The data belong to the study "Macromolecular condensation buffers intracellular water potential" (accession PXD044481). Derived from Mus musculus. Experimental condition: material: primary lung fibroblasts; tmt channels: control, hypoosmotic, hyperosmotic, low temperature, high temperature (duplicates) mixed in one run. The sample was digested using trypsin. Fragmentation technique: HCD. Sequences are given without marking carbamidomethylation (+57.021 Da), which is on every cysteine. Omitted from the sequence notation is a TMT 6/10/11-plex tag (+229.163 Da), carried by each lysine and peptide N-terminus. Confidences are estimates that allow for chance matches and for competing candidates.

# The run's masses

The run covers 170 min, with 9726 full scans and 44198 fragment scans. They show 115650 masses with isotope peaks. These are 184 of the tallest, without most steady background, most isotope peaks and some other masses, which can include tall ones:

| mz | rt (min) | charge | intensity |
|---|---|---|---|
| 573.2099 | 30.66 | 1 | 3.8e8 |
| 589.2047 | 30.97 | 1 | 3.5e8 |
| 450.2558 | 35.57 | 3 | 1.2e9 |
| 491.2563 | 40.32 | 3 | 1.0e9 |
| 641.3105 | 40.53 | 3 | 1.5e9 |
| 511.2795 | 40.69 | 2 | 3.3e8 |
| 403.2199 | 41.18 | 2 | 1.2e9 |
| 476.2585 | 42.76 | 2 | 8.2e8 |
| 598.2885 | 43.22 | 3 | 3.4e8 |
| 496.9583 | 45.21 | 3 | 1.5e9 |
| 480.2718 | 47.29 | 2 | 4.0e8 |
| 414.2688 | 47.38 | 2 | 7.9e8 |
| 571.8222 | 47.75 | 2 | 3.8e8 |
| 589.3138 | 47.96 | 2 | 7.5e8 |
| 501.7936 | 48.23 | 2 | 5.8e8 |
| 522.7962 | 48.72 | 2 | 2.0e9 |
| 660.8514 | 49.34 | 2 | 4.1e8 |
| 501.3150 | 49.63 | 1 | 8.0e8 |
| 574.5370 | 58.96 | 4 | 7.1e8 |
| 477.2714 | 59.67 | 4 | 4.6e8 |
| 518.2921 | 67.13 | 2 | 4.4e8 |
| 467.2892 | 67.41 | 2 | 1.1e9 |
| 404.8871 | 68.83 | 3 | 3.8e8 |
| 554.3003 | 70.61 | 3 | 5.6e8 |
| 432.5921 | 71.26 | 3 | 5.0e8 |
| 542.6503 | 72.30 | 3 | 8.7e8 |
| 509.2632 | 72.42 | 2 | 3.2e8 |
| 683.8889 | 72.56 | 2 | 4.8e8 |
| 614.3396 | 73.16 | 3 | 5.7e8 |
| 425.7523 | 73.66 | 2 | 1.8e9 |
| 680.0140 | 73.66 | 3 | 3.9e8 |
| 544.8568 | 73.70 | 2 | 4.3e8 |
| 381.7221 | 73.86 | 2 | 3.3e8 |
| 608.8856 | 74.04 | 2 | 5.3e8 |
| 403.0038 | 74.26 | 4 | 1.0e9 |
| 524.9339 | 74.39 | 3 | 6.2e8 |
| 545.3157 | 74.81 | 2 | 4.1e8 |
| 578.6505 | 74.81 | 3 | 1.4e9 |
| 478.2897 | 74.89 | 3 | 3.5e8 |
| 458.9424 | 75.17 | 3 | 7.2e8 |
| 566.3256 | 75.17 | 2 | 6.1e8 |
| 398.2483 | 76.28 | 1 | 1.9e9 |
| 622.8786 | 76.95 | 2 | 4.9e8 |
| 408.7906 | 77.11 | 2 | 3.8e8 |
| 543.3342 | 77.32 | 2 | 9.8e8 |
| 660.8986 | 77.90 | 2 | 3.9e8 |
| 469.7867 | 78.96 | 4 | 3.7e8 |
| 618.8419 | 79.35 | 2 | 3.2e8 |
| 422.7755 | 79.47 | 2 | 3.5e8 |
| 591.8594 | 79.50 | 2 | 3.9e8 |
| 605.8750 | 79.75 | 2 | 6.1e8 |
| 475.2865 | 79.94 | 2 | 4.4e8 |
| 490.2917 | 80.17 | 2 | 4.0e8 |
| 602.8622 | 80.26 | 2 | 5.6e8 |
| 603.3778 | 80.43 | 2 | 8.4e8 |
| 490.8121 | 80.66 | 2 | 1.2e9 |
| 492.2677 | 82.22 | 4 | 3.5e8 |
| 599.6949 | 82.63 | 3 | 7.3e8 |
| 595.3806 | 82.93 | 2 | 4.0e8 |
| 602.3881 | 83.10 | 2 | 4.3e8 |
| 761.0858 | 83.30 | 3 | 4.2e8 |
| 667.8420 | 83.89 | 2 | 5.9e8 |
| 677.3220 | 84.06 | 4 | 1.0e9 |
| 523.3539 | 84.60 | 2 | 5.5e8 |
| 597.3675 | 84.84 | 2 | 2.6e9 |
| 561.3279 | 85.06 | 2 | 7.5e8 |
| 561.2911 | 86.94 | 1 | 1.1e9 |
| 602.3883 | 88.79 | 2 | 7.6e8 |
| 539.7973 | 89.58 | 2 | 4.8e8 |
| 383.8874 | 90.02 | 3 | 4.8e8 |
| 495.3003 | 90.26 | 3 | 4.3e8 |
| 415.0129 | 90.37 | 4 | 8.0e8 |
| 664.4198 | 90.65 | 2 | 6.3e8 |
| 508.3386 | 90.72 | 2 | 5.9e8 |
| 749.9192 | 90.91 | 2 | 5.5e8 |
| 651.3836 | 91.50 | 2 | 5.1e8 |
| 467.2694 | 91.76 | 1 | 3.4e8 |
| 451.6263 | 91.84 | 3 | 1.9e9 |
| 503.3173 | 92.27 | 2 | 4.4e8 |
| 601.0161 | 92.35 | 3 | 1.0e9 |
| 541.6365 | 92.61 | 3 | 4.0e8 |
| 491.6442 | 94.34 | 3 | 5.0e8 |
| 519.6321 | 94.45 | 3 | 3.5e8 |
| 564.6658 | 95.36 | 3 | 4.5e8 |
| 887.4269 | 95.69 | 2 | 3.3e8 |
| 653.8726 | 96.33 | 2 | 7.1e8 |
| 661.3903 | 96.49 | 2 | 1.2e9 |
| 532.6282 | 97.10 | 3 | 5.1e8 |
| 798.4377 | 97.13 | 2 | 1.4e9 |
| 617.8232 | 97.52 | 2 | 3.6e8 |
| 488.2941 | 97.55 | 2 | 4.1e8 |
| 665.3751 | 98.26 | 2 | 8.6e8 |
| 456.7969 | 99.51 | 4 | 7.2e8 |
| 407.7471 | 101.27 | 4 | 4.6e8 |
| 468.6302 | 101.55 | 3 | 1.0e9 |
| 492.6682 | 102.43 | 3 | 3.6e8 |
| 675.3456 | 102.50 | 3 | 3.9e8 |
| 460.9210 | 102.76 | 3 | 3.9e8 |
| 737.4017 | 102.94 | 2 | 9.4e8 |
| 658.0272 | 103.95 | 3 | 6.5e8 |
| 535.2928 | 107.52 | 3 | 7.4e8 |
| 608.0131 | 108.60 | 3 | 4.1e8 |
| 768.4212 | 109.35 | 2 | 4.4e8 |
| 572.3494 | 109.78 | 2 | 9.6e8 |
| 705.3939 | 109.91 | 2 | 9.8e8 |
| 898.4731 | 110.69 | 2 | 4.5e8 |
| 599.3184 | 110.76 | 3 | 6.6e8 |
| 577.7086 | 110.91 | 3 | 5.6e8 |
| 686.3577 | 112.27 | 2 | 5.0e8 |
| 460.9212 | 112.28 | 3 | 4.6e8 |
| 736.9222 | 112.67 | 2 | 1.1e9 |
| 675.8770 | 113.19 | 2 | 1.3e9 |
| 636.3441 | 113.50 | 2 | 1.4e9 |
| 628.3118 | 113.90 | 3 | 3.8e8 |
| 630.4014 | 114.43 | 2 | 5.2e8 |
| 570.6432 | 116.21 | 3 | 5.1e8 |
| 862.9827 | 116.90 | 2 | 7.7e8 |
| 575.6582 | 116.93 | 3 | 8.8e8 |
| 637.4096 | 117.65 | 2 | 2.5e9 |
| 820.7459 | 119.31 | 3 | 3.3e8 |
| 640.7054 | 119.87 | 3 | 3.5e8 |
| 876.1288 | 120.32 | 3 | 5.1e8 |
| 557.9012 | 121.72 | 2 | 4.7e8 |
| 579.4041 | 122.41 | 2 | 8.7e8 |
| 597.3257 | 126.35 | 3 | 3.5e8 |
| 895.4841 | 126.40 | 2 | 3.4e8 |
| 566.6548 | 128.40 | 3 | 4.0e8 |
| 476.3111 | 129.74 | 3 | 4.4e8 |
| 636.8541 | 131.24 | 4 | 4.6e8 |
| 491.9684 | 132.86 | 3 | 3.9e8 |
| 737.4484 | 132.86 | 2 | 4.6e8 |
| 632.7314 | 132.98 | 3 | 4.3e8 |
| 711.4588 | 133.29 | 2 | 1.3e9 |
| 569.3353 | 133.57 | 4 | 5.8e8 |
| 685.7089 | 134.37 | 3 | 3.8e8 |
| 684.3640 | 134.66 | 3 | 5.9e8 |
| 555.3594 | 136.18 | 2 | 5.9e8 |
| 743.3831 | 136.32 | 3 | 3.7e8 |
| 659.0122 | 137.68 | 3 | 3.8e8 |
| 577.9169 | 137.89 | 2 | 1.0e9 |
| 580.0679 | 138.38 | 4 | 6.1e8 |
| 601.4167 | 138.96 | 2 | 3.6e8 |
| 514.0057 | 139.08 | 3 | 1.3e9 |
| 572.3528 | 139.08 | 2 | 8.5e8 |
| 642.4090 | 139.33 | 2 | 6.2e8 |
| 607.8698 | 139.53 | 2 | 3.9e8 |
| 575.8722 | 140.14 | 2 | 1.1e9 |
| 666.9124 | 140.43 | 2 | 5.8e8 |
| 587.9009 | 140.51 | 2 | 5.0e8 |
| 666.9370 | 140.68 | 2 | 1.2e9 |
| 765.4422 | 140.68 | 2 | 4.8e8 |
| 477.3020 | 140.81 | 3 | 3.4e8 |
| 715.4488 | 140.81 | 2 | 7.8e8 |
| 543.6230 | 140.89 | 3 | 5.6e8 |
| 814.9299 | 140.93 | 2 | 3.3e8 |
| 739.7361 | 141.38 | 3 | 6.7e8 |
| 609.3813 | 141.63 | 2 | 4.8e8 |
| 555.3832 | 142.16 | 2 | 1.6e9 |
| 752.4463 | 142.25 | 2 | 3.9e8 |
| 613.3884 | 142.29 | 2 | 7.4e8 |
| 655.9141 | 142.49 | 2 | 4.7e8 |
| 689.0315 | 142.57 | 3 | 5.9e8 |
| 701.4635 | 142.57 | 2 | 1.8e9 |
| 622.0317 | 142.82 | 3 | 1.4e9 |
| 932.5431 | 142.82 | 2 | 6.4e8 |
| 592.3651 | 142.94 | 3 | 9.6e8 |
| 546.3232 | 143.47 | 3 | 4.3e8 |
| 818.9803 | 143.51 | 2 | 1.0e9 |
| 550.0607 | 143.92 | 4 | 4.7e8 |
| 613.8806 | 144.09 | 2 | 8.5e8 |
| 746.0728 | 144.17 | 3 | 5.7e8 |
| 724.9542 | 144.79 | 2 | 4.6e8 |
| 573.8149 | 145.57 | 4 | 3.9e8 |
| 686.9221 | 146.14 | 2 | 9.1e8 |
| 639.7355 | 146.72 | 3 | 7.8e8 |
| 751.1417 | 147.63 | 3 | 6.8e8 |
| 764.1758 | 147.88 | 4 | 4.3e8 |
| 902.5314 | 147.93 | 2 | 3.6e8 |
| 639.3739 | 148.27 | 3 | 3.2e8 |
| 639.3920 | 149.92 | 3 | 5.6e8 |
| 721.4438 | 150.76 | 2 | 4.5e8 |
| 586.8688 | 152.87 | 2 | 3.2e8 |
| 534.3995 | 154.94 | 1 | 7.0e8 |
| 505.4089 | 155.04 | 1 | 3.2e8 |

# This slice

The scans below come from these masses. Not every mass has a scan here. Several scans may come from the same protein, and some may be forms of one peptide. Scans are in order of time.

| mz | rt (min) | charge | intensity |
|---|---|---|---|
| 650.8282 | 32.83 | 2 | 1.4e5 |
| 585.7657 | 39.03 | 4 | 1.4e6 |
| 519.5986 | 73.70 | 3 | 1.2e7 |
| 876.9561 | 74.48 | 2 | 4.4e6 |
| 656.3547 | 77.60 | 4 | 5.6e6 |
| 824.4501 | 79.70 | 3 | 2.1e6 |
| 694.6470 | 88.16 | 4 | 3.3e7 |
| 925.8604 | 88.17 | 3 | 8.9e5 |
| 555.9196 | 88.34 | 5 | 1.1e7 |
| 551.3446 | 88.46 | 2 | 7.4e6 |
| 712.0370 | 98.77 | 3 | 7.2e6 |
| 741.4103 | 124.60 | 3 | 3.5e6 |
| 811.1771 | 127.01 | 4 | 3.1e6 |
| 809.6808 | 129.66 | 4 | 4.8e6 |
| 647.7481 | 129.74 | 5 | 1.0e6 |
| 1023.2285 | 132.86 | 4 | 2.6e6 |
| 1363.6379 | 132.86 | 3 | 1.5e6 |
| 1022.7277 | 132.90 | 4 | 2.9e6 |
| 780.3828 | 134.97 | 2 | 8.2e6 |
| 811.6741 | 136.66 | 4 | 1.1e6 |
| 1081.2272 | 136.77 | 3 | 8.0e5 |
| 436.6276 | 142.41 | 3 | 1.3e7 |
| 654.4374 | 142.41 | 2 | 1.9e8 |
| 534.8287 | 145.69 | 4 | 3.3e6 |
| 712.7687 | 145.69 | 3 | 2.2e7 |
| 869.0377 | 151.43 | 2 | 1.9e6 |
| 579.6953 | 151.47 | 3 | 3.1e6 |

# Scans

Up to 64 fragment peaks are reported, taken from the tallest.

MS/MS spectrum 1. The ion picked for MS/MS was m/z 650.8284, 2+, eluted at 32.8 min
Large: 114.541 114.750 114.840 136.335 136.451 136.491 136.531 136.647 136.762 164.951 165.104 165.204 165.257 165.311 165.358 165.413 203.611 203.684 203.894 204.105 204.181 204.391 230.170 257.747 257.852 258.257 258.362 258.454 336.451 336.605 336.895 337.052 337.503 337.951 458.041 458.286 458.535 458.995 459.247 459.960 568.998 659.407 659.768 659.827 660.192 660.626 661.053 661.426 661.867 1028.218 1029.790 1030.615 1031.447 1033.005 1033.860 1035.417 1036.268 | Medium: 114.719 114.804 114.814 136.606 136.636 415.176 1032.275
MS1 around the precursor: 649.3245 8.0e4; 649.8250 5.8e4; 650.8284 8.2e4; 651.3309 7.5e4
Fragment matches: no assignments
Peptide call: no reliable match

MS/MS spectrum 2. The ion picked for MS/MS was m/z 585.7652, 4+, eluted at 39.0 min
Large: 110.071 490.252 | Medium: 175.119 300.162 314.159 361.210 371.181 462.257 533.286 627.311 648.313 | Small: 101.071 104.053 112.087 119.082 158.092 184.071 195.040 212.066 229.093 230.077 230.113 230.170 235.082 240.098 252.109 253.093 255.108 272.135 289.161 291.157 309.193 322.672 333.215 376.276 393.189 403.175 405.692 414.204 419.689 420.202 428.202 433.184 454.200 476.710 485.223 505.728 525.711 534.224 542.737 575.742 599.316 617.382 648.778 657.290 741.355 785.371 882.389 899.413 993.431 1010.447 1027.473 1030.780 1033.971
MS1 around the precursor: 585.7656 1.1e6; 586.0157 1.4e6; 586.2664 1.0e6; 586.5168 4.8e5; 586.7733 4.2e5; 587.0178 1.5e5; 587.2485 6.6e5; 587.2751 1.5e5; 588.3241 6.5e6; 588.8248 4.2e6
Fragment matches: y1 +R (175.12) | y2 +N (289.16) | y3 +M (420.20) | y4 +L (533.29) | y5 +D (648.31) | y6 +H (785.37) | y6^2 (393.19) | y7 +N (899.41) | y8 +Q (1027.47) | b1 +M (361.21) | b2 +E (490.25) | b3 +H (627.31) | b3^2 (314.16) | b4 +N (741.36) | b4^2 (371.18) | b5^2 +N (428.20) | b6^2 +N (485.22) | b7^2 +D (542.74) | b9^2 +TQ (657.29) | y1-NH3 (158.09) | y2-NH3 (272.14) | y3-NH3 (403.18) | y7-NH3 (882.39) | y8-NH3 (1010.45) | y8-NH3^2 (505.73) | b5-NH3^2 (419.69) | b6-NH3^2 (476.71) | b7-NH3^2 (534.22) | b9-NH3^2 (648.78) | a1 (333.22) | a2 (462.26) | a3 (599.32) | int. NN (229.09) | int. ND (230.08) | int. TQ (230.11) | int. HN (252.11) | int. HD (253.09) | Q immonium (101.07) | M immonium (104.05) | H immonium (110.07) | R-NH3 immonium (112.09) | whole tag (230.17)
Peptide call: MEHNNNDTQQNHDLMNR, 99%
Source protein: Ashwin (Q922M7)

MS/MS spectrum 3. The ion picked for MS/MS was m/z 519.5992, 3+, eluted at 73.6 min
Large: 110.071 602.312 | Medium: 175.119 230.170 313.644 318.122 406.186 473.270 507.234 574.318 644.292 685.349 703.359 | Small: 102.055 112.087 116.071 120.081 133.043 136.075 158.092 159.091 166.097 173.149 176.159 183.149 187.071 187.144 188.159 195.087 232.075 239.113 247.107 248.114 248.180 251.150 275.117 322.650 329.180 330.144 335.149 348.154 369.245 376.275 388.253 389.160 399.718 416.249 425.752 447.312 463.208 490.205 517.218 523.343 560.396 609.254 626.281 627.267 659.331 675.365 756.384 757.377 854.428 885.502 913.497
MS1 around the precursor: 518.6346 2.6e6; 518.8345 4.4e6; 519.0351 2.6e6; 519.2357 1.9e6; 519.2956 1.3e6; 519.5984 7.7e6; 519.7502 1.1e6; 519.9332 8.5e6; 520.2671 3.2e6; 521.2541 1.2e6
Fragment matches: y1 +R (175.12) | y2 +C (335.15) | y3 +A (406.19) | y4 +T (507.23) | y5 +H (644.29) | y5^2 (322.65) | y6 +L (757.38) | y7 +P (854.43) | b1 +W (416.25) | b2 +G (473.27) | b3 +E (602.31) | b4 +T (703.36) | b6 +PL (913.50) | y1-NH3 (158.09) | y2-NH3 (318.12) | y3-NH3 (389.16) | y4-NH3 (490.21) | y5-H2O (626.28) | y5-NH3 (627.27) | y5-H2O^2 (313.64) | b4-H2O (685.35) | a1 (388.25) | a3 (574.32) | a4 (675.37) | a6 (885.50) | int. GE (187.07) | int. AC (232.08) | int. HT (239.11) | int. LH (251.15) | E immonium (102.06) | H immonium (110.07) | R-NH3 immonium (112.09) | C(cam) immonium (133.04) | W immonium (159.09) | whole tag (230.17)
Peptide call: WGETPLHTACR, 99%
Source protein: Rabankyrin-5 (Ankfy1, Q810B6)

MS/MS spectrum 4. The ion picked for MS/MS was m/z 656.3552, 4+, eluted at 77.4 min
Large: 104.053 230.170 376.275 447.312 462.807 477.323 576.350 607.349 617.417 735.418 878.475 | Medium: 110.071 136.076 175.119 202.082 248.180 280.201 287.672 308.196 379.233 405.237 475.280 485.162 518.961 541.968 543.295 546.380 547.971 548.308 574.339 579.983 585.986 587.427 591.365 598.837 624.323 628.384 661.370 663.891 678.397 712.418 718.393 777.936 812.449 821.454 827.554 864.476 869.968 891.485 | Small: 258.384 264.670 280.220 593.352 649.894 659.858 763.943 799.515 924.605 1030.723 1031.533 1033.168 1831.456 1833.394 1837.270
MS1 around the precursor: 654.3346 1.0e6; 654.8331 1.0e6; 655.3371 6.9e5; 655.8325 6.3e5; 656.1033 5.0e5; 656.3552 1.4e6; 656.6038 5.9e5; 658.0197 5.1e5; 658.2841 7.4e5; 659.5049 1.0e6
Fragment matches: y1 +K (376.28) | y2 +T (477.32) | y3 +N (591.37) | y4 +S (678.40) | y5 +G (735.42) | b1 +K (587.43) | b6^2 (607.35) | b6^3 (405.24) | b7^2 +I (663.89) | b8^2 +P (712.42) | b8^3 (475.28) | b9^2 +M (777.94) | b9^3 (518.96) | b10^2 +S (821.45) | b10^3 (547.97) | b11^2 +N (878.48) | b11^3 (585.99) | y3-NH3 (574.34) | y3-NH3^2 (287.67) | y4-NH3 (661.37) | y5-NH3 (718.39) | b6-NH3^2 (598.84) | b10-H2O^2 (812.45) | b11-NH3^2 (869.97) | int. SN (202.08) | M immonium (104.05) | whole tag (230.17) | b10^3 M+1 (548.31)
Peptide call: KPDREEIPMSNMGSNTK selected as M+1, 99%
Source protein: Catenin delta-1 (Ctnnd1, P30999)

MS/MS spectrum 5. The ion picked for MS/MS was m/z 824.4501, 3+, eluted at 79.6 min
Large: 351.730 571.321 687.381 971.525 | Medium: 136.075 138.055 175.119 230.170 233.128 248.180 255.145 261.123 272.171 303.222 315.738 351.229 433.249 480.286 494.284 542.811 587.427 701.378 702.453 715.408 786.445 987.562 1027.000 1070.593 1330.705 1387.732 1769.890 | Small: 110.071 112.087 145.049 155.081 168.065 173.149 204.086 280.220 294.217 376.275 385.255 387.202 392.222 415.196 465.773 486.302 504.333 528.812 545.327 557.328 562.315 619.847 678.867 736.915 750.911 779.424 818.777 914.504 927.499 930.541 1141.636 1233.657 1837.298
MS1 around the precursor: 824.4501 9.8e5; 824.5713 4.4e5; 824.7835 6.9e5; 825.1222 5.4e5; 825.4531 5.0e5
Fragment matches: y1 +R (175.12) | y2 +P (272.17) | y3 +L (385.26) | y4 +T (486.30) | y7 +GTA (715.41) | y8 +A (786.45) | y9 +Q (914.50) | y10 +G (971.53) | y11 +V (1070.59) | y12 +Y (1233.66) | y13 +P (1330.71) | y14 +G (1387.73) | y19 (1769.89) | b1 +K (587.43) | b1^2 (294.22) | b2 +N[+0.9840] (702.45) | b2^2 (351.73) | b5 +GNG (930.54) | b5^2 (465.77) | b6 +G (987.56) | b6^2 (494.28) | b7^2 +P (542.81) | b8 +G (1141.64) | b8^2 (571.32) | b9^2 +P (619.85) | b10^2 +Y (701.38) | b11^2 +V (750.91) | b12^2 +G (779.42) | y2-NH3 (255.15) | b8-H2O^2 (562.32) | prec-NH3^3 (818.78) | int. GP (155.08) | int. PY-CO (233.13) | int. PY (261.12) | int. PGPY (415.20) | R-NH3 immonium (112.09) | Y immonium (136.08) | whole tag (230.17)
Peptide call: KN[+0.9840]GNGGPGPYVGQAGTATLPR, 99%
Source protein: Catenin delta-1 (Ctnnd1, P30999)

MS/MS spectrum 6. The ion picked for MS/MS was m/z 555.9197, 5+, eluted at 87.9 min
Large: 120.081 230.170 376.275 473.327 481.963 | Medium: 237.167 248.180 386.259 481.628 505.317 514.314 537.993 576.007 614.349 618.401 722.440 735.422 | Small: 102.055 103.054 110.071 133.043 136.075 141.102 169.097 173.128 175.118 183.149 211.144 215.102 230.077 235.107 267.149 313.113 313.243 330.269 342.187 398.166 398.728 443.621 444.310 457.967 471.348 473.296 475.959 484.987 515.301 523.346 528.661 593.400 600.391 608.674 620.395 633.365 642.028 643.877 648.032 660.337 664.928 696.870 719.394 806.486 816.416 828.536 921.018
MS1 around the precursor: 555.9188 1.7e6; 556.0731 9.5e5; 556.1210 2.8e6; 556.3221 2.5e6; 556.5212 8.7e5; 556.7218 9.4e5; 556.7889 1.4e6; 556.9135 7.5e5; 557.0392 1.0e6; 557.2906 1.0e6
Fragment matches: y1 +K (376.28) | y2 +P (473.33) | y2^2 (237.17) | y3 +F (620.40) | y4 +D (735.42) | b6^2 (664.93) | b6^3 (443.62) | b7^2 +D (722.44) | b7^3 (481.96) | b8^3 +P (514.31) | b9^2 +A (806.49) | b9^3 (537.99) | b10^3 +N (576.01) | b11^2 +D (921.02) | b11^3 (614.35) | b12^3 +T (648.03) | b14^3 +VD (719.39) | int. PA-CO (141.10) | int. PA (169.10) | int. VD (215.10) | int. ND (230.08) | int. DPAN (398.17) | E immonium (102.06) | F immonium (120.08) | whole tag (230.17)
Peptide call: GKKPTEDPANDTVDFPK, 99%
Source protein: Catenin delta-1 (Ctnnd1, P30999)

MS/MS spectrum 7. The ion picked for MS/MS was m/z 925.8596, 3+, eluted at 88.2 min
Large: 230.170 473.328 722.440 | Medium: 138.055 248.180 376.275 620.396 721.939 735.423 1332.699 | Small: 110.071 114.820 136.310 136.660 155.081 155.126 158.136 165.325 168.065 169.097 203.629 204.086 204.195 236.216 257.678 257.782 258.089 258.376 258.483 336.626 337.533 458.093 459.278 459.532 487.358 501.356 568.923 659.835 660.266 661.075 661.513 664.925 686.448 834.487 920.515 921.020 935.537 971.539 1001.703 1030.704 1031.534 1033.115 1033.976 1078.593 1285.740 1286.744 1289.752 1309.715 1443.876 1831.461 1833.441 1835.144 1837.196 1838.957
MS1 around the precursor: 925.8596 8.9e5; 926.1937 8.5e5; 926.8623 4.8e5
Same neutral mass as scan 6, at another charge and at about the same time. Shared peaks include that scan's b6^2, b7^2, b11^2, y1, y2, y3 and y4.
Fragment matches: y1 +K (376.28) | y2 +P (473.33) | y3 +F (620.40) | y4 +D (735.42) | y5 +V (834.49) | y6 +T (935.54) | y10 (1332.70) | b3 +GKK (1001.70) | b3^2 (501.36) | b6^2 +PTE (664.93) | b7 +D (1443.88) | b7^2 (722.44) | b11^2 (921.02) | b12^2 +T (971.54) | b14^2 +VD (1078.59) | int. PA (169.10) | whole tag (230.17)
Peptide call: GKKPTEDPANDTVDFPK, 99%
Source protein: Catenin delta-1 (Ctnnd1, P30999)

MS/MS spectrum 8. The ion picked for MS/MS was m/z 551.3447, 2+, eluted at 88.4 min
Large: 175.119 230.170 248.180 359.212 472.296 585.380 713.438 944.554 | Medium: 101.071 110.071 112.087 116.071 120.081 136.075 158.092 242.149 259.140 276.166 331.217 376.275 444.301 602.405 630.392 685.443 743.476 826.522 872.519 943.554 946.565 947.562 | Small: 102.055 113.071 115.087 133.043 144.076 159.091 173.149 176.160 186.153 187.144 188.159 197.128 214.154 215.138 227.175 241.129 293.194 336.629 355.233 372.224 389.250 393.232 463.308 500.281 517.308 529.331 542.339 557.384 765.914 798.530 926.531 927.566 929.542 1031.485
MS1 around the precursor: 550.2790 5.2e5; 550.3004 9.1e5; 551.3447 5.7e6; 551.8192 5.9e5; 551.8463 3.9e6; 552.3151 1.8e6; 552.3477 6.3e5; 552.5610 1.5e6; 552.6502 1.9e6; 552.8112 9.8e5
Fragment matches: y1 +R (175.12) | y2 +T (276.17) | y3 +L (389.25) | y4 +Q (517.31) | y5 +I (630.39) | y6 +L (743.48) | b1 +E (359.21) | b2 +L (472.30) | b3 +I (585.38) | b4 +Q (713.44) | b5 +L (826.52) | b6 +T (927.57) | y1-NH3 (158.09) | y2-NH3 (259.14) | y3-NH3 (372.22) | y4-NH3 (500.28) | a1 (331.22) | a2 (444.30) | a3 (557.38) | a4 (685.44) | a5 (798.53) | prec-H2O^2 (542.34) | int. LT-CO (187.14) | int. LT-H2O (197.13) | int. IQ-CO (214.15) | int. LT (215.14) | int. LI (227.18) | int. IQ (242.15) | int. LIQ (355.23) | Q immonium (101.07) | E immonium (102.06) | R-NH3 immonium (112.09) | whole tag (230.17)
Peptide call: ELIQLTR, 35% / EILQITR, 30% / EILQLTR, 30%
The I/L forms fit the peaks equally well.
Source protein: Major facilitator superfamily domain-containing protein 6 (Mfsd6, Q8CBH5) (or a close relative)

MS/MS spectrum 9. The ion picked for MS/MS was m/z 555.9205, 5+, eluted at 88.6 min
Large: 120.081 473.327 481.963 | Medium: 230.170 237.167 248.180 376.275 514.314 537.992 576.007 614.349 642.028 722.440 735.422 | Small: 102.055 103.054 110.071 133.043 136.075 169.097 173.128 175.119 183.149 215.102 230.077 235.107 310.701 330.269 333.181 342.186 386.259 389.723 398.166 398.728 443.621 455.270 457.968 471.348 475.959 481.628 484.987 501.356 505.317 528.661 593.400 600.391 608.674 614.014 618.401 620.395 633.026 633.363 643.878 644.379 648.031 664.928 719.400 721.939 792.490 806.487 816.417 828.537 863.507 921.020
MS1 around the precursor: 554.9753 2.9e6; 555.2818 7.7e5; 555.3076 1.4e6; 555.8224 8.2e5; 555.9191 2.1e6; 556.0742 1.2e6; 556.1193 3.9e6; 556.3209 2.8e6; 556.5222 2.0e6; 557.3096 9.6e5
The same precursor as scan 6. Shared peaks include that scan's b11^3, b12^3, b14^3, y1, y2, y2^2, y3 and y4.
Fragment matches: y1 +K (376.28) | y2 +P (473.33) | y2^2 (237.17) | y3 +F (620.40) | y3^2 (310.70) | y4 +D (735.42) | b3^2 +GKK (501.36) | b6^2 +PTE (664.93) | b6^3 (443.62) | b7^2 +D (722.44) | b7^3 (481.96) | b8^3 +P (514.31) | b9^2 +A (806.49) | b9^3 (537.99) | b10^2 +N (863.51) | b10^3 (576.01) | b11^2 +D (921.02) | b11^3 (614.35) | b12^3 +T (648.03) | b14^3 +VD (719.40) | int. PA (169.10) | int. VD (215.10) | int. ND (230.08) | int. DPAN (398.17) | E immonium (102.06) | F immonium (120.08) | whole tag (230.17)
Peptide call: GKKPTEDPANDTVDFPK, 99%
Source protein: Catenin delta-1 (Ctnnd1, P30999)

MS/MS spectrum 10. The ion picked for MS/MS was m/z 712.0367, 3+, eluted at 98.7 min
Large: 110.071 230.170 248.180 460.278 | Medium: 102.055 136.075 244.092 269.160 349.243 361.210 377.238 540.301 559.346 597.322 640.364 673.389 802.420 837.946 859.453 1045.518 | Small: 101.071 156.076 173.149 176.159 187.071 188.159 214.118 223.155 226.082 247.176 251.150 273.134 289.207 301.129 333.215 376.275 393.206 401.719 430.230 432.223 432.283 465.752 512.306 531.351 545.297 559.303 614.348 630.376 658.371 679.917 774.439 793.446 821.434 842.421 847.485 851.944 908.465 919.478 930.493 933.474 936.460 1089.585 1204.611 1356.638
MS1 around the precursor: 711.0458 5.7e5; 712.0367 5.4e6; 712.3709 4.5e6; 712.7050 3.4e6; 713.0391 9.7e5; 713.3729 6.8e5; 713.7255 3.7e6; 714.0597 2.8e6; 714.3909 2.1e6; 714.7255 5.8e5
Fragment matches: no assignments
Peptide call: unassigned

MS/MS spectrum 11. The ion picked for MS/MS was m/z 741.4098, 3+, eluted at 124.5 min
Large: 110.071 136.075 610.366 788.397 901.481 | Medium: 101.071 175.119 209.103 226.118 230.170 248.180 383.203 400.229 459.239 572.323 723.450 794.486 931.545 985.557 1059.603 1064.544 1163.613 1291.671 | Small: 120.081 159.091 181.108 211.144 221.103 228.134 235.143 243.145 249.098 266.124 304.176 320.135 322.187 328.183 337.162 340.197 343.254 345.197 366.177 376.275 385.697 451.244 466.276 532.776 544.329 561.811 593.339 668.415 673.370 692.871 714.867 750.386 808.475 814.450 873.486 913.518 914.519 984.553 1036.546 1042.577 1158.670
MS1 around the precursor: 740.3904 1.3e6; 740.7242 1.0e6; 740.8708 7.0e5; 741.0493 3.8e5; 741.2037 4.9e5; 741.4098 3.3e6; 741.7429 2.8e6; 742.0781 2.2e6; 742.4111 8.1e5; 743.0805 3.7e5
Fragment matches: y1 +R (175.12) | y3 +PQ (400.23) | y5 +PL (610.37) | y6 +I (723.45) | y7 +A (794.49) | y8 +H (931.55) | y8^2 (466.28) | y9 +Q (1059.60) | y10 +V (1158.67) | b1 +D (345.20) | b2 +N (459.24) | b3 +L (572.32) | b4 +T (673.37) | b5 +D (788.40) | b6 +L (901.48) | b7 +Y (1064.54) | b8 +V (1163.61) | b9 +Q (1291.67) | b10^2 +H (714.87) | b11^2 +A (750.39) | y3-NH3 (383.20) | y5-NH3 (593.34) | y8-NH3 (914.52) | y9-NH3 (1042.58) | y15-H2O^2 (873.49) | a3 (544.33) | a7 (1036.55) | int. HA-CO (181.11) | int. HA (209.10) | int. IP (211.14) | int. PQ (226.12) | int. NL (228.13) | int. QH (266.12) | int. HAI (322.19) | int. QHA (337.16) | Q immonium (101.07) | H immonium (110.07) | Y immonium (136.08) | whole tag (230.17)
Peptide call: DNLTDLYVQHAIPLPQR, 99%
Source protein: Ashwin (Q922M7)

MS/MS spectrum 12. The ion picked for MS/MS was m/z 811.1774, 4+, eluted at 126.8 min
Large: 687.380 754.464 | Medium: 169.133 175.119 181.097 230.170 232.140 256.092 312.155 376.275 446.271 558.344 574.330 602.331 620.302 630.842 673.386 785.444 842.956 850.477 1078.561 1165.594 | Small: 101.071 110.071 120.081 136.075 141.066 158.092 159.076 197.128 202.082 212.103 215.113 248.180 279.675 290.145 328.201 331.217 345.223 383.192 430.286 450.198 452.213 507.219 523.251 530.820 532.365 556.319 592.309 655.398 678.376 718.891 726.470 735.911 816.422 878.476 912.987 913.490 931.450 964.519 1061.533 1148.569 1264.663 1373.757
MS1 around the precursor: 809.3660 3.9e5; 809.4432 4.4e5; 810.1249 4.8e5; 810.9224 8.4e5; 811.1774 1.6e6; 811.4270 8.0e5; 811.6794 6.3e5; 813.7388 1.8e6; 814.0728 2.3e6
Fragment matches: y1 +R (175.12) | y2 +G (232.14) | y3 +L (345.22) | y4 +T (446.27) | y5 +Q (574.33) | y7 +YI (850.48) | y8 +N (964.52) | y9 +N (1078.56) | y10 +S (1165.59) | y11 +V (1264.66) | b1 +T (331.22) | b2 +V (430.29) | b3 +Q (558.34) | b4 +P (655.40) | b5 +V (754.46) | y1-NH3 (158.09) | y2-NH3 (215.11) | y3-NH3 (328.20) | y5-H2O (556.32) | y9-NH3 (1061.53) | y10-NH3 (1148.57) | b12-CH4SO (1373.76) | a5 (726.47) | int. PVD (312.16) | int. PDGL (383.19) | Q immonium (101.07) | Y immonium (136.08) | whole tag (230.17)
Peptide call: TVQPVPM[+15.9949]GPDGLPVDASAVSNNYIQTLGR, 90%
Source protein: Catenin delta-1 (Ctnnd1, P30999)

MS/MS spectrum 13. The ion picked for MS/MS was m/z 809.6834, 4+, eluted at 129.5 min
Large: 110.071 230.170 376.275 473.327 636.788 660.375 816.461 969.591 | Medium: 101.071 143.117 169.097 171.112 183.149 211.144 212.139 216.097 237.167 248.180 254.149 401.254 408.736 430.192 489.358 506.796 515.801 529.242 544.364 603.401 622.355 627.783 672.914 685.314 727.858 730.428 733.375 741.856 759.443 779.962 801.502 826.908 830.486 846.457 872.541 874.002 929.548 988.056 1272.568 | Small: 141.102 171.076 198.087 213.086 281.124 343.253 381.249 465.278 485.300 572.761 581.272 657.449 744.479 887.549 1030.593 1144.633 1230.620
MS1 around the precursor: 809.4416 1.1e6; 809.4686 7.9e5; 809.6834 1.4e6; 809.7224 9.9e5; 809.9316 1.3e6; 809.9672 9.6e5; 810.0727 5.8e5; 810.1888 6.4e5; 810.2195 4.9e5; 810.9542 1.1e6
Fragment matches: y1 +K (376.28) | y2 +L (489.36) | y6 (887.55) | b4 (733.38) | b5 +L (846.46) | b9 (1230.62) | Q immonium (101.07) | H immonium (110.07) | whole tag (230.17)
Peptide call: ECTLLPDTAHPDAAFQLTHAAQQLK selected as M+1, 70%
Source protein: Integrator complex subunit 14 (Ints14, Q8R3P6), if the peptide is right

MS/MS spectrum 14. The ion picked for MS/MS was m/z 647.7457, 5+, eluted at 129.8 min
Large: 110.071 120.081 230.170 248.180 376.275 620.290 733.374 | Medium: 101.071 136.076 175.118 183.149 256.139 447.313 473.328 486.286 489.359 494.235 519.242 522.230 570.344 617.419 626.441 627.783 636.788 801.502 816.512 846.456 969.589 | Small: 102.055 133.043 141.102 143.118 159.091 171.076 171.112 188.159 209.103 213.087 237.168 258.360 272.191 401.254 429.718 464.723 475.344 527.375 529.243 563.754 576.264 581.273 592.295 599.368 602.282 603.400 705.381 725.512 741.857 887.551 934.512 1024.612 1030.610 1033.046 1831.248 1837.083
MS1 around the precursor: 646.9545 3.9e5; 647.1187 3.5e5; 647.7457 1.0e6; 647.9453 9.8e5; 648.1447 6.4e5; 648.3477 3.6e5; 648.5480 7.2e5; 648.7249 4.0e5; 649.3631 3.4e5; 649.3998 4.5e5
Fragment matches: y1 +K (376.28) | y2 +L (489.36) | y3 +Q (617.42) | y5 +AQ (816.51) | y6 +A (887.55) | y7 +H (1024.61) | y15^2 (934.51) | b2 +EC (519.24) | b3 +T (620.29) | b4 +L (733.37) | b5 +L (846.46) | b3-H2O (602.28) | a3 (592.30) | a4 (705.38) | int. AH (209.10) | int. PD (213.09) | int. PDTAH (522.23) | Q immonium (101.07) | E immonium (102.06) | H immonium (110.07) | F immonium (120.08) | C(cam) immonium (133.04) | whole tag (230.17)
Peptide call: ECTLLPDTAHPDAAFQLTHAAQQLK, 90%
Source protein: Integrator complex subunit 14 (Ints14, Q8R3P6)

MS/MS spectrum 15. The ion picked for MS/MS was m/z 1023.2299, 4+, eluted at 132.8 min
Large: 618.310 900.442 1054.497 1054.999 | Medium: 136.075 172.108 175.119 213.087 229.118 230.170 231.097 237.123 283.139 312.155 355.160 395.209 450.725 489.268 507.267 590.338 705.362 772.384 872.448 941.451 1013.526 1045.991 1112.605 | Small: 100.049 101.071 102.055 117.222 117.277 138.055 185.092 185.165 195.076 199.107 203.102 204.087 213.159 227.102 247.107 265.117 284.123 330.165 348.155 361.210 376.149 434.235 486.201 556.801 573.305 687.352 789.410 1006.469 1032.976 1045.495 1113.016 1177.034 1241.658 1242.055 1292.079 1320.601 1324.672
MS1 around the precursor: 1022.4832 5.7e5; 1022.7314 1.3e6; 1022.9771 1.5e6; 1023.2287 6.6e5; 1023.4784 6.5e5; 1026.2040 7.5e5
Fragment matches: y1 +R (175.12) | y5 (590.34) | y6 +D (705.36) | y18^2 (941.45) | y20^2 +PE (1054.50) | b1 +M (361.21) | b2 +Q (489.27) | b3 +E (618.31) | b5 +PG (772.38) | b6 +Q (900.44) | b7 +I (1013.53) | b8 +V (1112.61) | y5-NH3 (573.31) | y6-H2O (687.35) | y12-NH3 (1320.60) | y20-H2O^2 (1045.50) | y20-NH3^2 (1045.99) | b10-H2O (1324.67) | a6 (872.45) | int. DP-CO (185.09) | int. IV-CO (185.17) | int. EP-CO (199.11) | int. TT (203.10) | int. DP (213.09) | int. IV (213.16) | int. EP (227.10) | int. VE (229.12) | int. ET (231.10) | int. TY-CO (237.12) | int. TY-H2O (247.11) | int. TY (265.12) | int. PGQ (283.14) | int. EPG (284.12) | int. VET-H2O (312.16) | int. VET (330.17) | int. QEP (355.16) | int. PEGAM (486.20) | Q immonium (101.07) | E immonium (102.06) | Y immonium (136.08) | whole tag (230.17) | y20^2 M+1 (1055.00)
Peptide call: MQEPGQIVETYTEEDPEGAMSVVSVETTDDGTTRR selected as M+3, 90%
Source protein: Catenin delta-1 (Ctnnd1, P30999)

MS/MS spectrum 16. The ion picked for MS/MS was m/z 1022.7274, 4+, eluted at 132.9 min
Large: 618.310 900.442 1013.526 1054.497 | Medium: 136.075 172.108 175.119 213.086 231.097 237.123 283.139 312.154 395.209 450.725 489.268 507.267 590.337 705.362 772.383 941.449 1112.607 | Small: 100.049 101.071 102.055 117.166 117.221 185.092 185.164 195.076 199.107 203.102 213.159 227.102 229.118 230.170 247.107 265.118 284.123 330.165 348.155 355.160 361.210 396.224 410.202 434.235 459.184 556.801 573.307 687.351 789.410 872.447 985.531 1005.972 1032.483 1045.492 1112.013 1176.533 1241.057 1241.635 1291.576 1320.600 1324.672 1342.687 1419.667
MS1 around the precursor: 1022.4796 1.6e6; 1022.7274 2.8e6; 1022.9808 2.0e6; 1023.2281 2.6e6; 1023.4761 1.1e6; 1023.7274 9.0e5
Fragment matches: y1 +R (175.12) | y5 (590.34) | y6 +D (705.36) | y18^2 (941.45) | y19^2 +E (1005.97) | y20^2 +P (1054.50) | y21^2 +D (1112.01) | y22^2 +E (1176.53) | y23^2 +E (1241.06) | y24^2 +T (1291.58) | b1 +M (361.21) | b2 +Q (489.27) | b3 +E (618.31) | b5 +PG (772.38) | b6 +Q (900.44) | b7 +I (1013.53) | b9 +VE (1241.64) | b10 +T (1342.69) | y5-NH3 (573.31) | y6-H2O (687.35) | y12-NH3 (1320.60) | y13-NH3 (1419.67) | y20-H2O^2 (1045.49) | b10-H2O (1324.67) | a6 (872.45) | a7 (985.53) | int. DP-CO (185.09) | int. IV-CO (185.16) | int. EP-CO (199.11) | int. TT (203.10) | int. DP (213.09) | int. IV (213.16) | int. EP (227.10) | int. VE (229.12) | int. ET (231.10) | int. TY-CO (237.12) | int. TY-H2O (247.11) | int. TY (265.12) | int. PGQ (283.14) | int. EPG (284.12) | int. VET-H2O (312.15) | int. VET (330.17) | int. QEP (355.16) | int. PGQI (396.22) | Q immonium (101.07) | E immonium (102.06) | Y immonium (136.08) | whole tag (230.17)
Peptide call: MQEPGQIVETYTEEDPEGAMSVVSVETTDDGTTRR selected as M+1, 99%
Source protein: Catenin delta-1 (Ctnnd1, P30999)

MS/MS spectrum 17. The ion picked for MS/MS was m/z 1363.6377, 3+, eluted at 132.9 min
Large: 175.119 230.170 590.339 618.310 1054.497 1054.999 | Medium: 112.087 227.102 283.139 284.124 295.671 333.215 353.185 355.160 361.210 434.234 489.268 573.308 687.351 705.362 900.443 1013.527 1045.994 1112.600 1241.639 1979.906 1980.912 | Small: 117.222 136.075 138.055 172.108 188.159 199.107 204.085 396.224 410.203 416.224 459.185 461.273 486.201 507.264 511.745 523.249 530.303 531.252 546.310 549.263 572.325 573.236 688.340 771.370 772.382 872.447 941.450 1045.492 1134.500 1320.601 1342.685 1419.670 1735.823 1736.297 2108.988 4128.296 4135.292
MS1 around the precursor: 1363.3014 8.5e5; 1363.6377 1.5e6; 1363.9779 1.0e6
Fragment matches: y1 +R (175.12) | y5 (590.34) | y5^2 (295.67) | y6 +D (705.36) | y6^2 (353.19) | y9^2 +TTD (511.75) | y18^2 (941.45) | y20^2 +PE (1054.50) | b1 +M (361.21) | b2 +Q (489.27) | b3 +E (618.31) | b5 +PG (772.38) | b6 +Q (900.44) | b7 +I (1013.53) | b8 +V (1112.60) | b9 +E (1241.64) | b10 +T (1342.69) | b13 +YTE (1735.82) | b15 +ED (1979.91) | y5-H2O (572.33) | y5-NH3 (573.31) | y6-H2O (687.35) | y6-NH3 (688.34) | y10-NH3 (1134.50) | y12-NH3 (1320.60) | y13-NH3 (1419.67) | y20-H2O^2 (1045.49) | y20-NH3^2 (1045.99) | a1 (333.22) | a2 (461.27) | a6 (872.45) | int. EP-CO (199.11) | int. EP (227.10) | int. PGQ (283.14) | int. EPG (284.12) | int. QEP (355.16) | int. PGQI (396.22) | int. GTTR (416.22) | int. PEGAM (486.20) | int. PEGAMS (573.24) | R-NH3 immonium (112.09) | Y immonium (136.08) | whole tag (230.17) | y20^2 M+1 (1055.00) | b15 M+1 (1980.91)
Peptide call: MQEPGQIVETYTEEDPEGAMSVVSVETTDDGTTRR selected as M+2, 90%
Source protein: Catenin delta-1 (Ctnnd1, P30999)

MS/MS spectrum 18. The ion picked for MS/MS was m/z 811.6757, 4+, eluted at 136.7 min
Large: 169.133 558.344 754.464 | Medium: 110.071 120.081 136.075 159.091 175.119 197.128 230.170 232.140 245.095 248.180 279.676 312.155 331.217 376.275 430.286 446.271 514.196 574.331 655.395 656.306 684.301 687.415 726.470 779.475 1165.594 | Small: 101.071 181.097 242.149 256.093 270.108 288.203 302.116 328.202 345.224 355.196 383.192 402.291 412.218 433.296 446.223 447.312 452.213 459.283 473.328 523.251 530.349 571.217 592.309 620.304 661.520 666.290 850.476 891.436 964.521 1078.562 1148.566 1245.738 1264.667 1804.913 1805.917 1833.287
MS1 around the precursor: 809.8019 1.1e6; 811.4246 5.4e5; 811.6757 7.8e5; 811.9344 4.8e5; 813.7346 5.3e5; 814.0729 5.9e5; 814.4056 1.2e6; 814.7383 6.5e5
Fragment matches: y1 +R (175.12) | y2 +G (232.14) | y3 +L (345.22) | y4 +T (446.27) | y5 +Q (574.33) | y6 +I (687.42) | y7 +Y (850.48) | y8 +N (964.52) | y9 +N (1078.56) | y10 +S (1165.59) | y11 +V (1264.67) | y17 (1804.91) | b1 +T (331.22) | b2 +V (430.29) | b3 +Q (558.34) | b4 +P (655.40) | b5 +V (754.46) | y10-NH3 (1148.57) | a2 (402.29) | a3 (530.35) | a5 (726.47) | int. PV-CO (169.13) | int. PV (197.13) | int. IQ (242.15) | int. PM[+15.9949] (245.10) | int. GPD (270.11) | int. PM[+15.9949]G (302.12) | int. PVD (312.16) | int. PDGL (383.19) | int. PM[+15.9949]GPD (514.20) | int. PM[+15.9949]GPDG (571.22) | Q immonium (101.07) | Y immonium (136.08) | whole tag (230.17) | y17 M+1 (1805.92)
Peptide call: TVQPVPM[+15.9949]GPDGLPVDASAVSNNYIQTLGR selected as M+2, 75% / TVQPVP[+15.9949]MGPDGLPVDASAVSNNYIQTLGR selected as M+2, 10% / TVQPVPMGP[+15.9949]DGLPVDASAVSNNYIQTLGR selected as M+2, 10%
Same sequence; the site is what is uncertain.
Source protein: Catenin delta-1 (Ctnnd1, P30999)

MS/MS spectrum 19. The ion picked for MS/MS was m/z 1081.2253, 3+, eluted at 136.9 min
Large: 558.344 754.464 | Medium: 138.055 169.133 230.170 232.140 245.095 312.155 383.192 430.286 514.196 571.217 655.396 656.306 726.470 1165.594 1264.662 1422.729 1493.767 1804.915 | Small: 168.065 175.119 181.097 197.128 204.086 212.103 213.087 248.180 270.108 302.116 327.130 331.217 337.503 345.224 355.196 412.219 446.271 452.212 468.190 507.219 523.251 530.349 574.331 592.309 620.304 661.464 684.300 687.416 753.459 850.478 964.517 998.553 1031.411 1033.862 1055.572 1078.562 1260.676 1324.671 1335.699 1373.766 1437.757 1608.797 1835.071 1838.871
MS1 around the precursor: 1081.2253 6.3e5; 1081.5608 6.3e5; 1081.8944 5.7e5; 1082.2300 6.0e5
Same neutral mass as scan 12, at another charge, but 10 min later. The peaks in common include scan 12's y3, y4, y5, y7, y8, y9, y10 and y11.
Fragment matches: y1 +R (175.12) | y2 +G (232.14) | y3 +L (345.22) | y4 +T (446.27) | y5 +Q (574.33) | y6 +I (687.42) | y7 +Y (850.48) | y8 +N (964.52) | y9 +N (1078.56) | y10 +S (1165.59) | y11 +V (1264.66) | y12 +A (1335.70) | y13 +S (1422.73) | y14 +A (1493.77) | y15 +D (1608.80) | y17 +PV (1804.92) | b1 +T (331.22) | b2 +V (430.29) | b3 +Q (558.34) | b4 +P (655.40) | b5 +V (754.46) | b7 +PM[+15.9949] (998.55) | b8 +G (1055.57) | b11 +PDG (1324.67) | b12 +L (1437.76) | b11-CH4SO (1260.68) | b12-CH4SO (1373.77) | a3 (530.35) | a5 (726.47) | int. PV-CO (169.13) | int. PV (197.13) | int. PD (213.09) | int. PM[+15.9949] (245.10) | int. GPD (270.11) | int. PM[+15.9949]G (302.12) | int. PVD (312.16) | int. GPDG (327.13) | int. PDGL (383.19) | int. PM[+15.9949]GPD (514.20) | int. PM[+15.9949]GPDG (571.22) | whole tag (230.17)
Peptide call: TVQPVPM[+15.9949]GPDGLPVDASAVSNNYIQTLGR, 99%
Source protein: Catenin delta-1 (Ctnnd1, P30999)

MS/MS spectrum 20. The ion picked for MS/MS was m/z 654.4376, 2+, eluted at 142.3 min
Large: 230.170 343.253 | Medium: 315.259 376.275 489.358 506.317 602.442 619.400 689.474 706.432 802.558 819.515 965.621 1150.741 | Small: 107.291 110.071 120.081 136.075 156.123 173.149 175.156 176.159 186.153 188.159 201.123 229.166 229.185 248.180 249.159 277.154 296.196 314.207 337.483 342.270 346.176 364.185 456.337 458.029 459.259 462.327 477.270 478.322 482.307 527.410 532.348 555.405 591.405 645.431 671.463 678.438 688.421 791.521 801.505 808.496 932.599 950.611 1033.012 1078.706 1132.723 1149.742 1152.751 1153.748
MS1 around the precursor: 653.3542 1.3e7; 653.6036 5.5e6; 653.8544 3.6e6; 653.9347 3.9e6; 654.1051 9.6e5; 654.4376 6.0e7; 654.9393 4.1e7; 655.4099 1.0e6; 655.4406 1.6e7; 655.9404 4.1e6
Fragment matches: y1 +K (376.28) | y2 +L (489.36) | y3 +L (602.44) | y4 +S (689.47) | y5 +I (802.56) | y6 +Y (965.62) | b1 +I (343.25) | b2 +Y (506.32) | b3 +I (619.40) | b4 +S (706.43) | b5 +L (819.52) | b6 +L (932.60) | y4-H2O (671.46) | b4-H2O (688.42) | b5-H2O (801.51) | a1 (315.26) | a2 (478.32) | a3 (591.41) | a4 (678.44) | a5 (791.52) | prec-H2O^2 (645.43) | int. IS (201.12) | int. YI-CO (249.16) | int. YI (277.15) | int. ISL-H2O (296.20) | int. ISL (314.21) | int. YIS-H2O (346.18) | int. YIS (364.19) | int. YISL (477.27) | Y immonium (136.08) | whole tag (230.17)
Peptide call: IYISLLK, 99%
Source protein: Catenin delta-1 (Ctnnd1, P30999)

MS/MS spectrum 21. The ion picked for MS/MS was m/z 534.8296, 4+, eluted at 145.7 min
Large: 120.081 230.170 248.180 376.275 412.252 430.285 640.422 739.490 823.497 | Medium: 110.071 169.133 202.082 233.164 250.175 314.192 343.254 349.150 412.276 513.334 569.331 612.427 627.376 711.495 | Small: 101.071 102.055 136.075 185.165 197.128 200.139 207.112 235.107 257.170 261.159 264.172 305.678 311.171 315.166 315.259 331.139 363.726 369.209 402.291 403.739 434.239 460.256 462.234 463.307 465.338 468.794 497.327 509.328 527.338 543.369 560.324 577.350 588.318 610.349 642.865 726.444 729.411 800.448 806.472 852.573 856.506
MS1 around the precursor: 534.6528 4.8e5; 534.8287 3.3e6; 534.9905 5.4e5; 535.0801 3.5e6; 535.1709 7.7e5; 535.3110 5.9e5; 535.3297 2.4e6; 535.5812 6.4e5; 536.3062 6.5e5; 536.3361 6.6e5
Fragment matches: y1 +K (376.28) | y2 +H (513.33) | y2^2 (257.17) | y3 +N (627.38) | y3^2 (314.19) | y4 +V (726.44) | y4^2 (363.73) | y5 +P (823.50) | y5^2 (412.25) | y6^2 +L (468.79) | y8^2 +SN (569.33) | y9^2 +F (642.87) | b1 +I (343.25) | b2 +S (430.29) | b3 +P (527.34) | b4 +L (640.42) | b5 +V (739.49) | b6 +L (852.57) | y3-NH3 (610.35) | y3-NH3^2 (305.68) | y5-NH3 (806.47) | y5-NH3^2 (403.74) | y8-H2O^2 (560.32) | b2-H2O (412.28) | b3-H2O (509.33) | a1 (315.26) | a2 (402.29) | a4 (612.43) | a5 (711.50) | int. PV-CO (169.13) | int. PV (197.13) | int. SN (202.08) | int. FS-CO (207.11) | int. LF-CO (233.16) | int. FS (235.11) | int. LF (261.16) | int. PVN (311.17) | int. SNL (315.17) | int. FSN-H2O (331.14) | int. FSN (349.15) | int. LFSN (462.23) | H immonium (110.07) | F immonium (120.08) | whole tag (230.17)
Peptide call: ISPLVLFSNLPVNHK, 99%
Source protein: Ashwin (Q922M7)

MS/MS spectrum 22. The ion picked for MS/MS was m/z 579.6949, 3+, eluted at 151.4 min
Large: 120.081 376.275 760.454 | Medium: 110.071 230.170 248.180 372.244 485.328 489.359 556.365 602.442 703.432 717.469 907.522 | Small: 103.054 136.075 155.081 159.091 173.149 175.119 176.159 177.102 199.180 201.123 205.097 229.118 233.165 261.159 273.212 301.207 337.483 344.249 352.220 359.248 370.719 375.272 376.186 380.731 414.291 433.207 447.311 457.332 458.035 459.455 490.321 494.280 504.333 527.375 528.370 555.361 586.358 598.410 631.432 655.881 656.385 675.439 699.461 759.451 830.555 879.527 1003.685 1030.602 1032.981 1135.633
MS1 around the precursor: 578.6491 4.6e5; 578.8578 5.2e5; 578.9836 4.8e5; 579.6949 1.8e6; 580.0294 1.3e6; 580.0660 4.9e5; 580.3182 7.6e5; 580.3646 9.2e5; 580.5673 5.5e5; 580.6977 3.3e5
Fragment matches: y1 +K (376.28) | y2 +L (489.36) | y3 +L (602.44) | y4 +D (717.47) | y5 +L (830.56) | b1 +A (301.21) | b2 +A (372.24) | b3 +L (485.33) | b4 +A (556.37) | b5 +F (703.43) | b6 +G (760.45) | b7 +F (907.52) | b9 +LD (1135.63) | y1-NH3 (359.25) | y4-H2O (699.46) | a1 (273.21) | a2 (344.25) | a3 (457.33) | a4 (528.37) | a5 (675.44) | a7 (879.53) | int. FG-CO (177.10) | int. LD-CO (201.12) | int. FG (205.10) | int. LD (229.12) | int. FL-CO (233.17) | int. FL (261.16) | int. FLD (376.19) | int. GFLD (433.21) | F immonium (120.08) | whole tag (230.17)
Peptide call: AALAFGFLDLLK, 99%
Source protein: Integrator complex subunit 14 (Ints14, Q8R3P6)

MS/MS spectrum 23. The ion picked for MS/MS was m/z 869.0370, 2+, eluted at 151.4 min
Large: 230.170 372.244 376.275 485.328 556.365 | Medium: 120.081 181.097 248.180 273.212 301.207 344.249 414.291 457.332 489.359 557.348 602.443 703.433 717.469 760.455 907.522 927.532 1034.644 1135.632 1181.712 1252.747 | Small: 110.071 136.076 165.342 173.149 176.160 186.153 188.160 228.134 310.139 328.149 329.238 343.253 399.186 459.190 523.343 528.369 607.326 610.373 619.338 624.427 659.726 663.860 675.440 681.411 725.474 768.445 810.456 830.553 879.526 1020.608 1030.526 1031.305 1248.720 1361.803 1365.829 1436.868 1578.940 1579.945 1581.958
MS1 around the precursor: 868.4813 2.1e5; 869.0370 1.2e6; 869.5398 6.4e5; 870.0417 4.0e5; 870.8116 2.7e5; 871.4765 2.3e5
The same neutral mass as scan 22, in a different charge state and at about the same time. Shared peaks include that scan's b6, b7, b9, y1, y2, y3, y4 and y5.
Fragment matches: y1 +K (376.28) | y2 +L (489.36) | y3 +L (602.44) | y4 +D (717.47) | y5 +L (830.55) | y7 +GF (1034.64) | y8 +F (1181.71) | y9 +A (1252.75) | y10 +L (1365.83) | y11 +A (1436.87) | b1 +A (301.21) | b2 +A (372.24) | b3 +L (485.33) | b4 +A (556.37) | b5 +F (703.43) | b6 +G (760.46) | b7 +F (907.52) | b8 +L (1020.61) | b9 +D (1135.63) | b10 +L (1248.72) | b11 +L (1361.80) | a1 (273.21) | a2 (344.25) | a3 (457.33) | a4 (528.37) | a5 (675.44) | a7 (879.53) | F immonium (120.08) | whole tag (230.17)
Peptide call: AALAFGFLDLLK, 99%
Source protein: Integrator complex subunit 14 (Ints14, Q8R3P6)
Apparently also in the isolation window: LAPITSDPTEAAAVGAVEASFK/3 at m/z 868.48, with b2 (414.29) | y2 (523.34) | y3 (610.37) | b4 (624.43) | y4 (681.41) | b5 (725.47) | y5 (810.46) | b7 (927.53)

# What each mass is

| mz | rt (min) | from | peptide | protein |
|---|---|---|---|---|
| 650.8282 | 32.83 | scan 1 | unknown | - |
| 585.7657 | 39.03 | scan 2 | MEHNNNDTQQNHDLMNR | Ashwin (Q922M7) |
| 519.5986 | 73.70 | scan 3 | WGETPLHTACR | Ankfy1 |
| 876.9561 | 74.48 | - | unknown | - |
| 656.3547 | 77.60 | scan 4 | KPDREEIPMSNMGSNTK selected as M+1 | Ctnnd1 |
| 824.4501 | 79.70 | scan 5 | KN[+0.9840]GNGGPGPYVGQAGTATLPR | Ctnnd1 |
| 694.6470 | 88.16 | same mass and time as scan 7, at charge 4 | GKKPTEDPANDTVDFPK | Ctnnd1 |
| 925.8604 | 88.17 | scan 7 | GKKPTEDPANDTVDFPK | Ctnnd1 |
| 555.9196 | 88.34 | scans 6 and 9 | GKKPTEDPANDTVDFPK | Ctnnd1 |
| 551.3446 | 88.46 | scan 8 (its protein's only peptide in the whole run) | ELIQLTR (I or L uncertain) | Mfsd6 (or a close relative) (rests on one peptide) |
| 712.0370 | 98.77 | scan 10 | unknown | - |
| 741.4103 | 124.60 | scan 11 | DNLTDLYVQHAIPLPQR | Ashwin (Q922M7) |
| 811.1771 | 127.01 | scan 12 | TVQPVPM[+15.9949]GPDGLPVDASAVSNNYIQTLGR | Ctnnd1 |
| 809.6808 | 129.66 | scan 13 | ECTLLPDTAHPDAAFQLTHAAQQLK selected as M+1 (uncertain) | Ints14, if the peptide is right |
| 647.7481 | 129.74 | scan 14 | ECTLLPDTAHPDAAFQLTHAAQQLK | Ints14 |
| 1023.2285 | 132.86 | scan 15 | MQEPGQIVETYTEEDPEGAMSVVSVETTDDGTTRR selected as M+3 | Ctnnd1 |
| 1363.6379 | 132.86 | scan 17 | MQEPGQIVETYTEEDPEGAMSVVSVETTDDGTTRR selected as M+2 | Ctnnd1 |
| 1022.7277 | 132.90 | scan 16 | MQEPGQIVETYTEEDPEGAMSVVSVETTDDGTTRR selected as M+1 | Ctnnd1 |
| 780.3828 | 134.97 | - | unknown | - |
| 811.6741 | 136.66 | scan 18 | TVQPVPM[+15.9949]GPDGLPVDASAVSNNYIQTLGR selected as M+2 (site uncertain) | Ctnnd1 |
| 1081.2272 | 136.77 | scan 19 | TVQPVPM[+15.9949]GPDGLPVDASAVSNNYIQTLGR | Ctnnd1 |
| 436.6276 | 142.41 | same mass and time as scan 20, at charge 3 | IYISLLK | Ctnnd1 |
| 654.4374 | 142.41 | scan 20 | IYISLLK | Ctnnd1 |
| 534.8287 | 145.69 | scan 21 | ISPLVLFSNLPVNHK | Ashwin (Q922M7) |
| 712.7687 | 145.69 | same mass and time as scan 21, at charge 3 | ISPLVLFSNLPVNHK | Ashwin (Q922M7) |
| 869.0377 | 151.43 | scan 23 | AALAFGFLDLLK | Ints14 |
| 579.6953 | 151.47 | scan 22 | AALAFGFLDLLK | Ints14 |

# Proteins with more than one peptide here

- Scans 2, 11 and 21: 3 peptides of Ashwin (Q922M7). These scans cover residues 47-63 and 149-180 of its 232 residues.
- Scans 4, 5, 6, 7, 9, 12, 15, 16, 17, 18, 19 and 20: 6 peptides of Catenin delta-1 (Ctnnd1, P30999). These scans cover residues 102-136, 152-180, 184-204, 632-648, 667-673 and 882-898 of its 938 residues.
- Scans 14, 22 and 23: 2 peptides of Integrator complex subunit 14 (Ints14, Q8R3P6). These scans cover residues 443-454 and 463-487 of its 515 residues. Scan 13 may belong here too.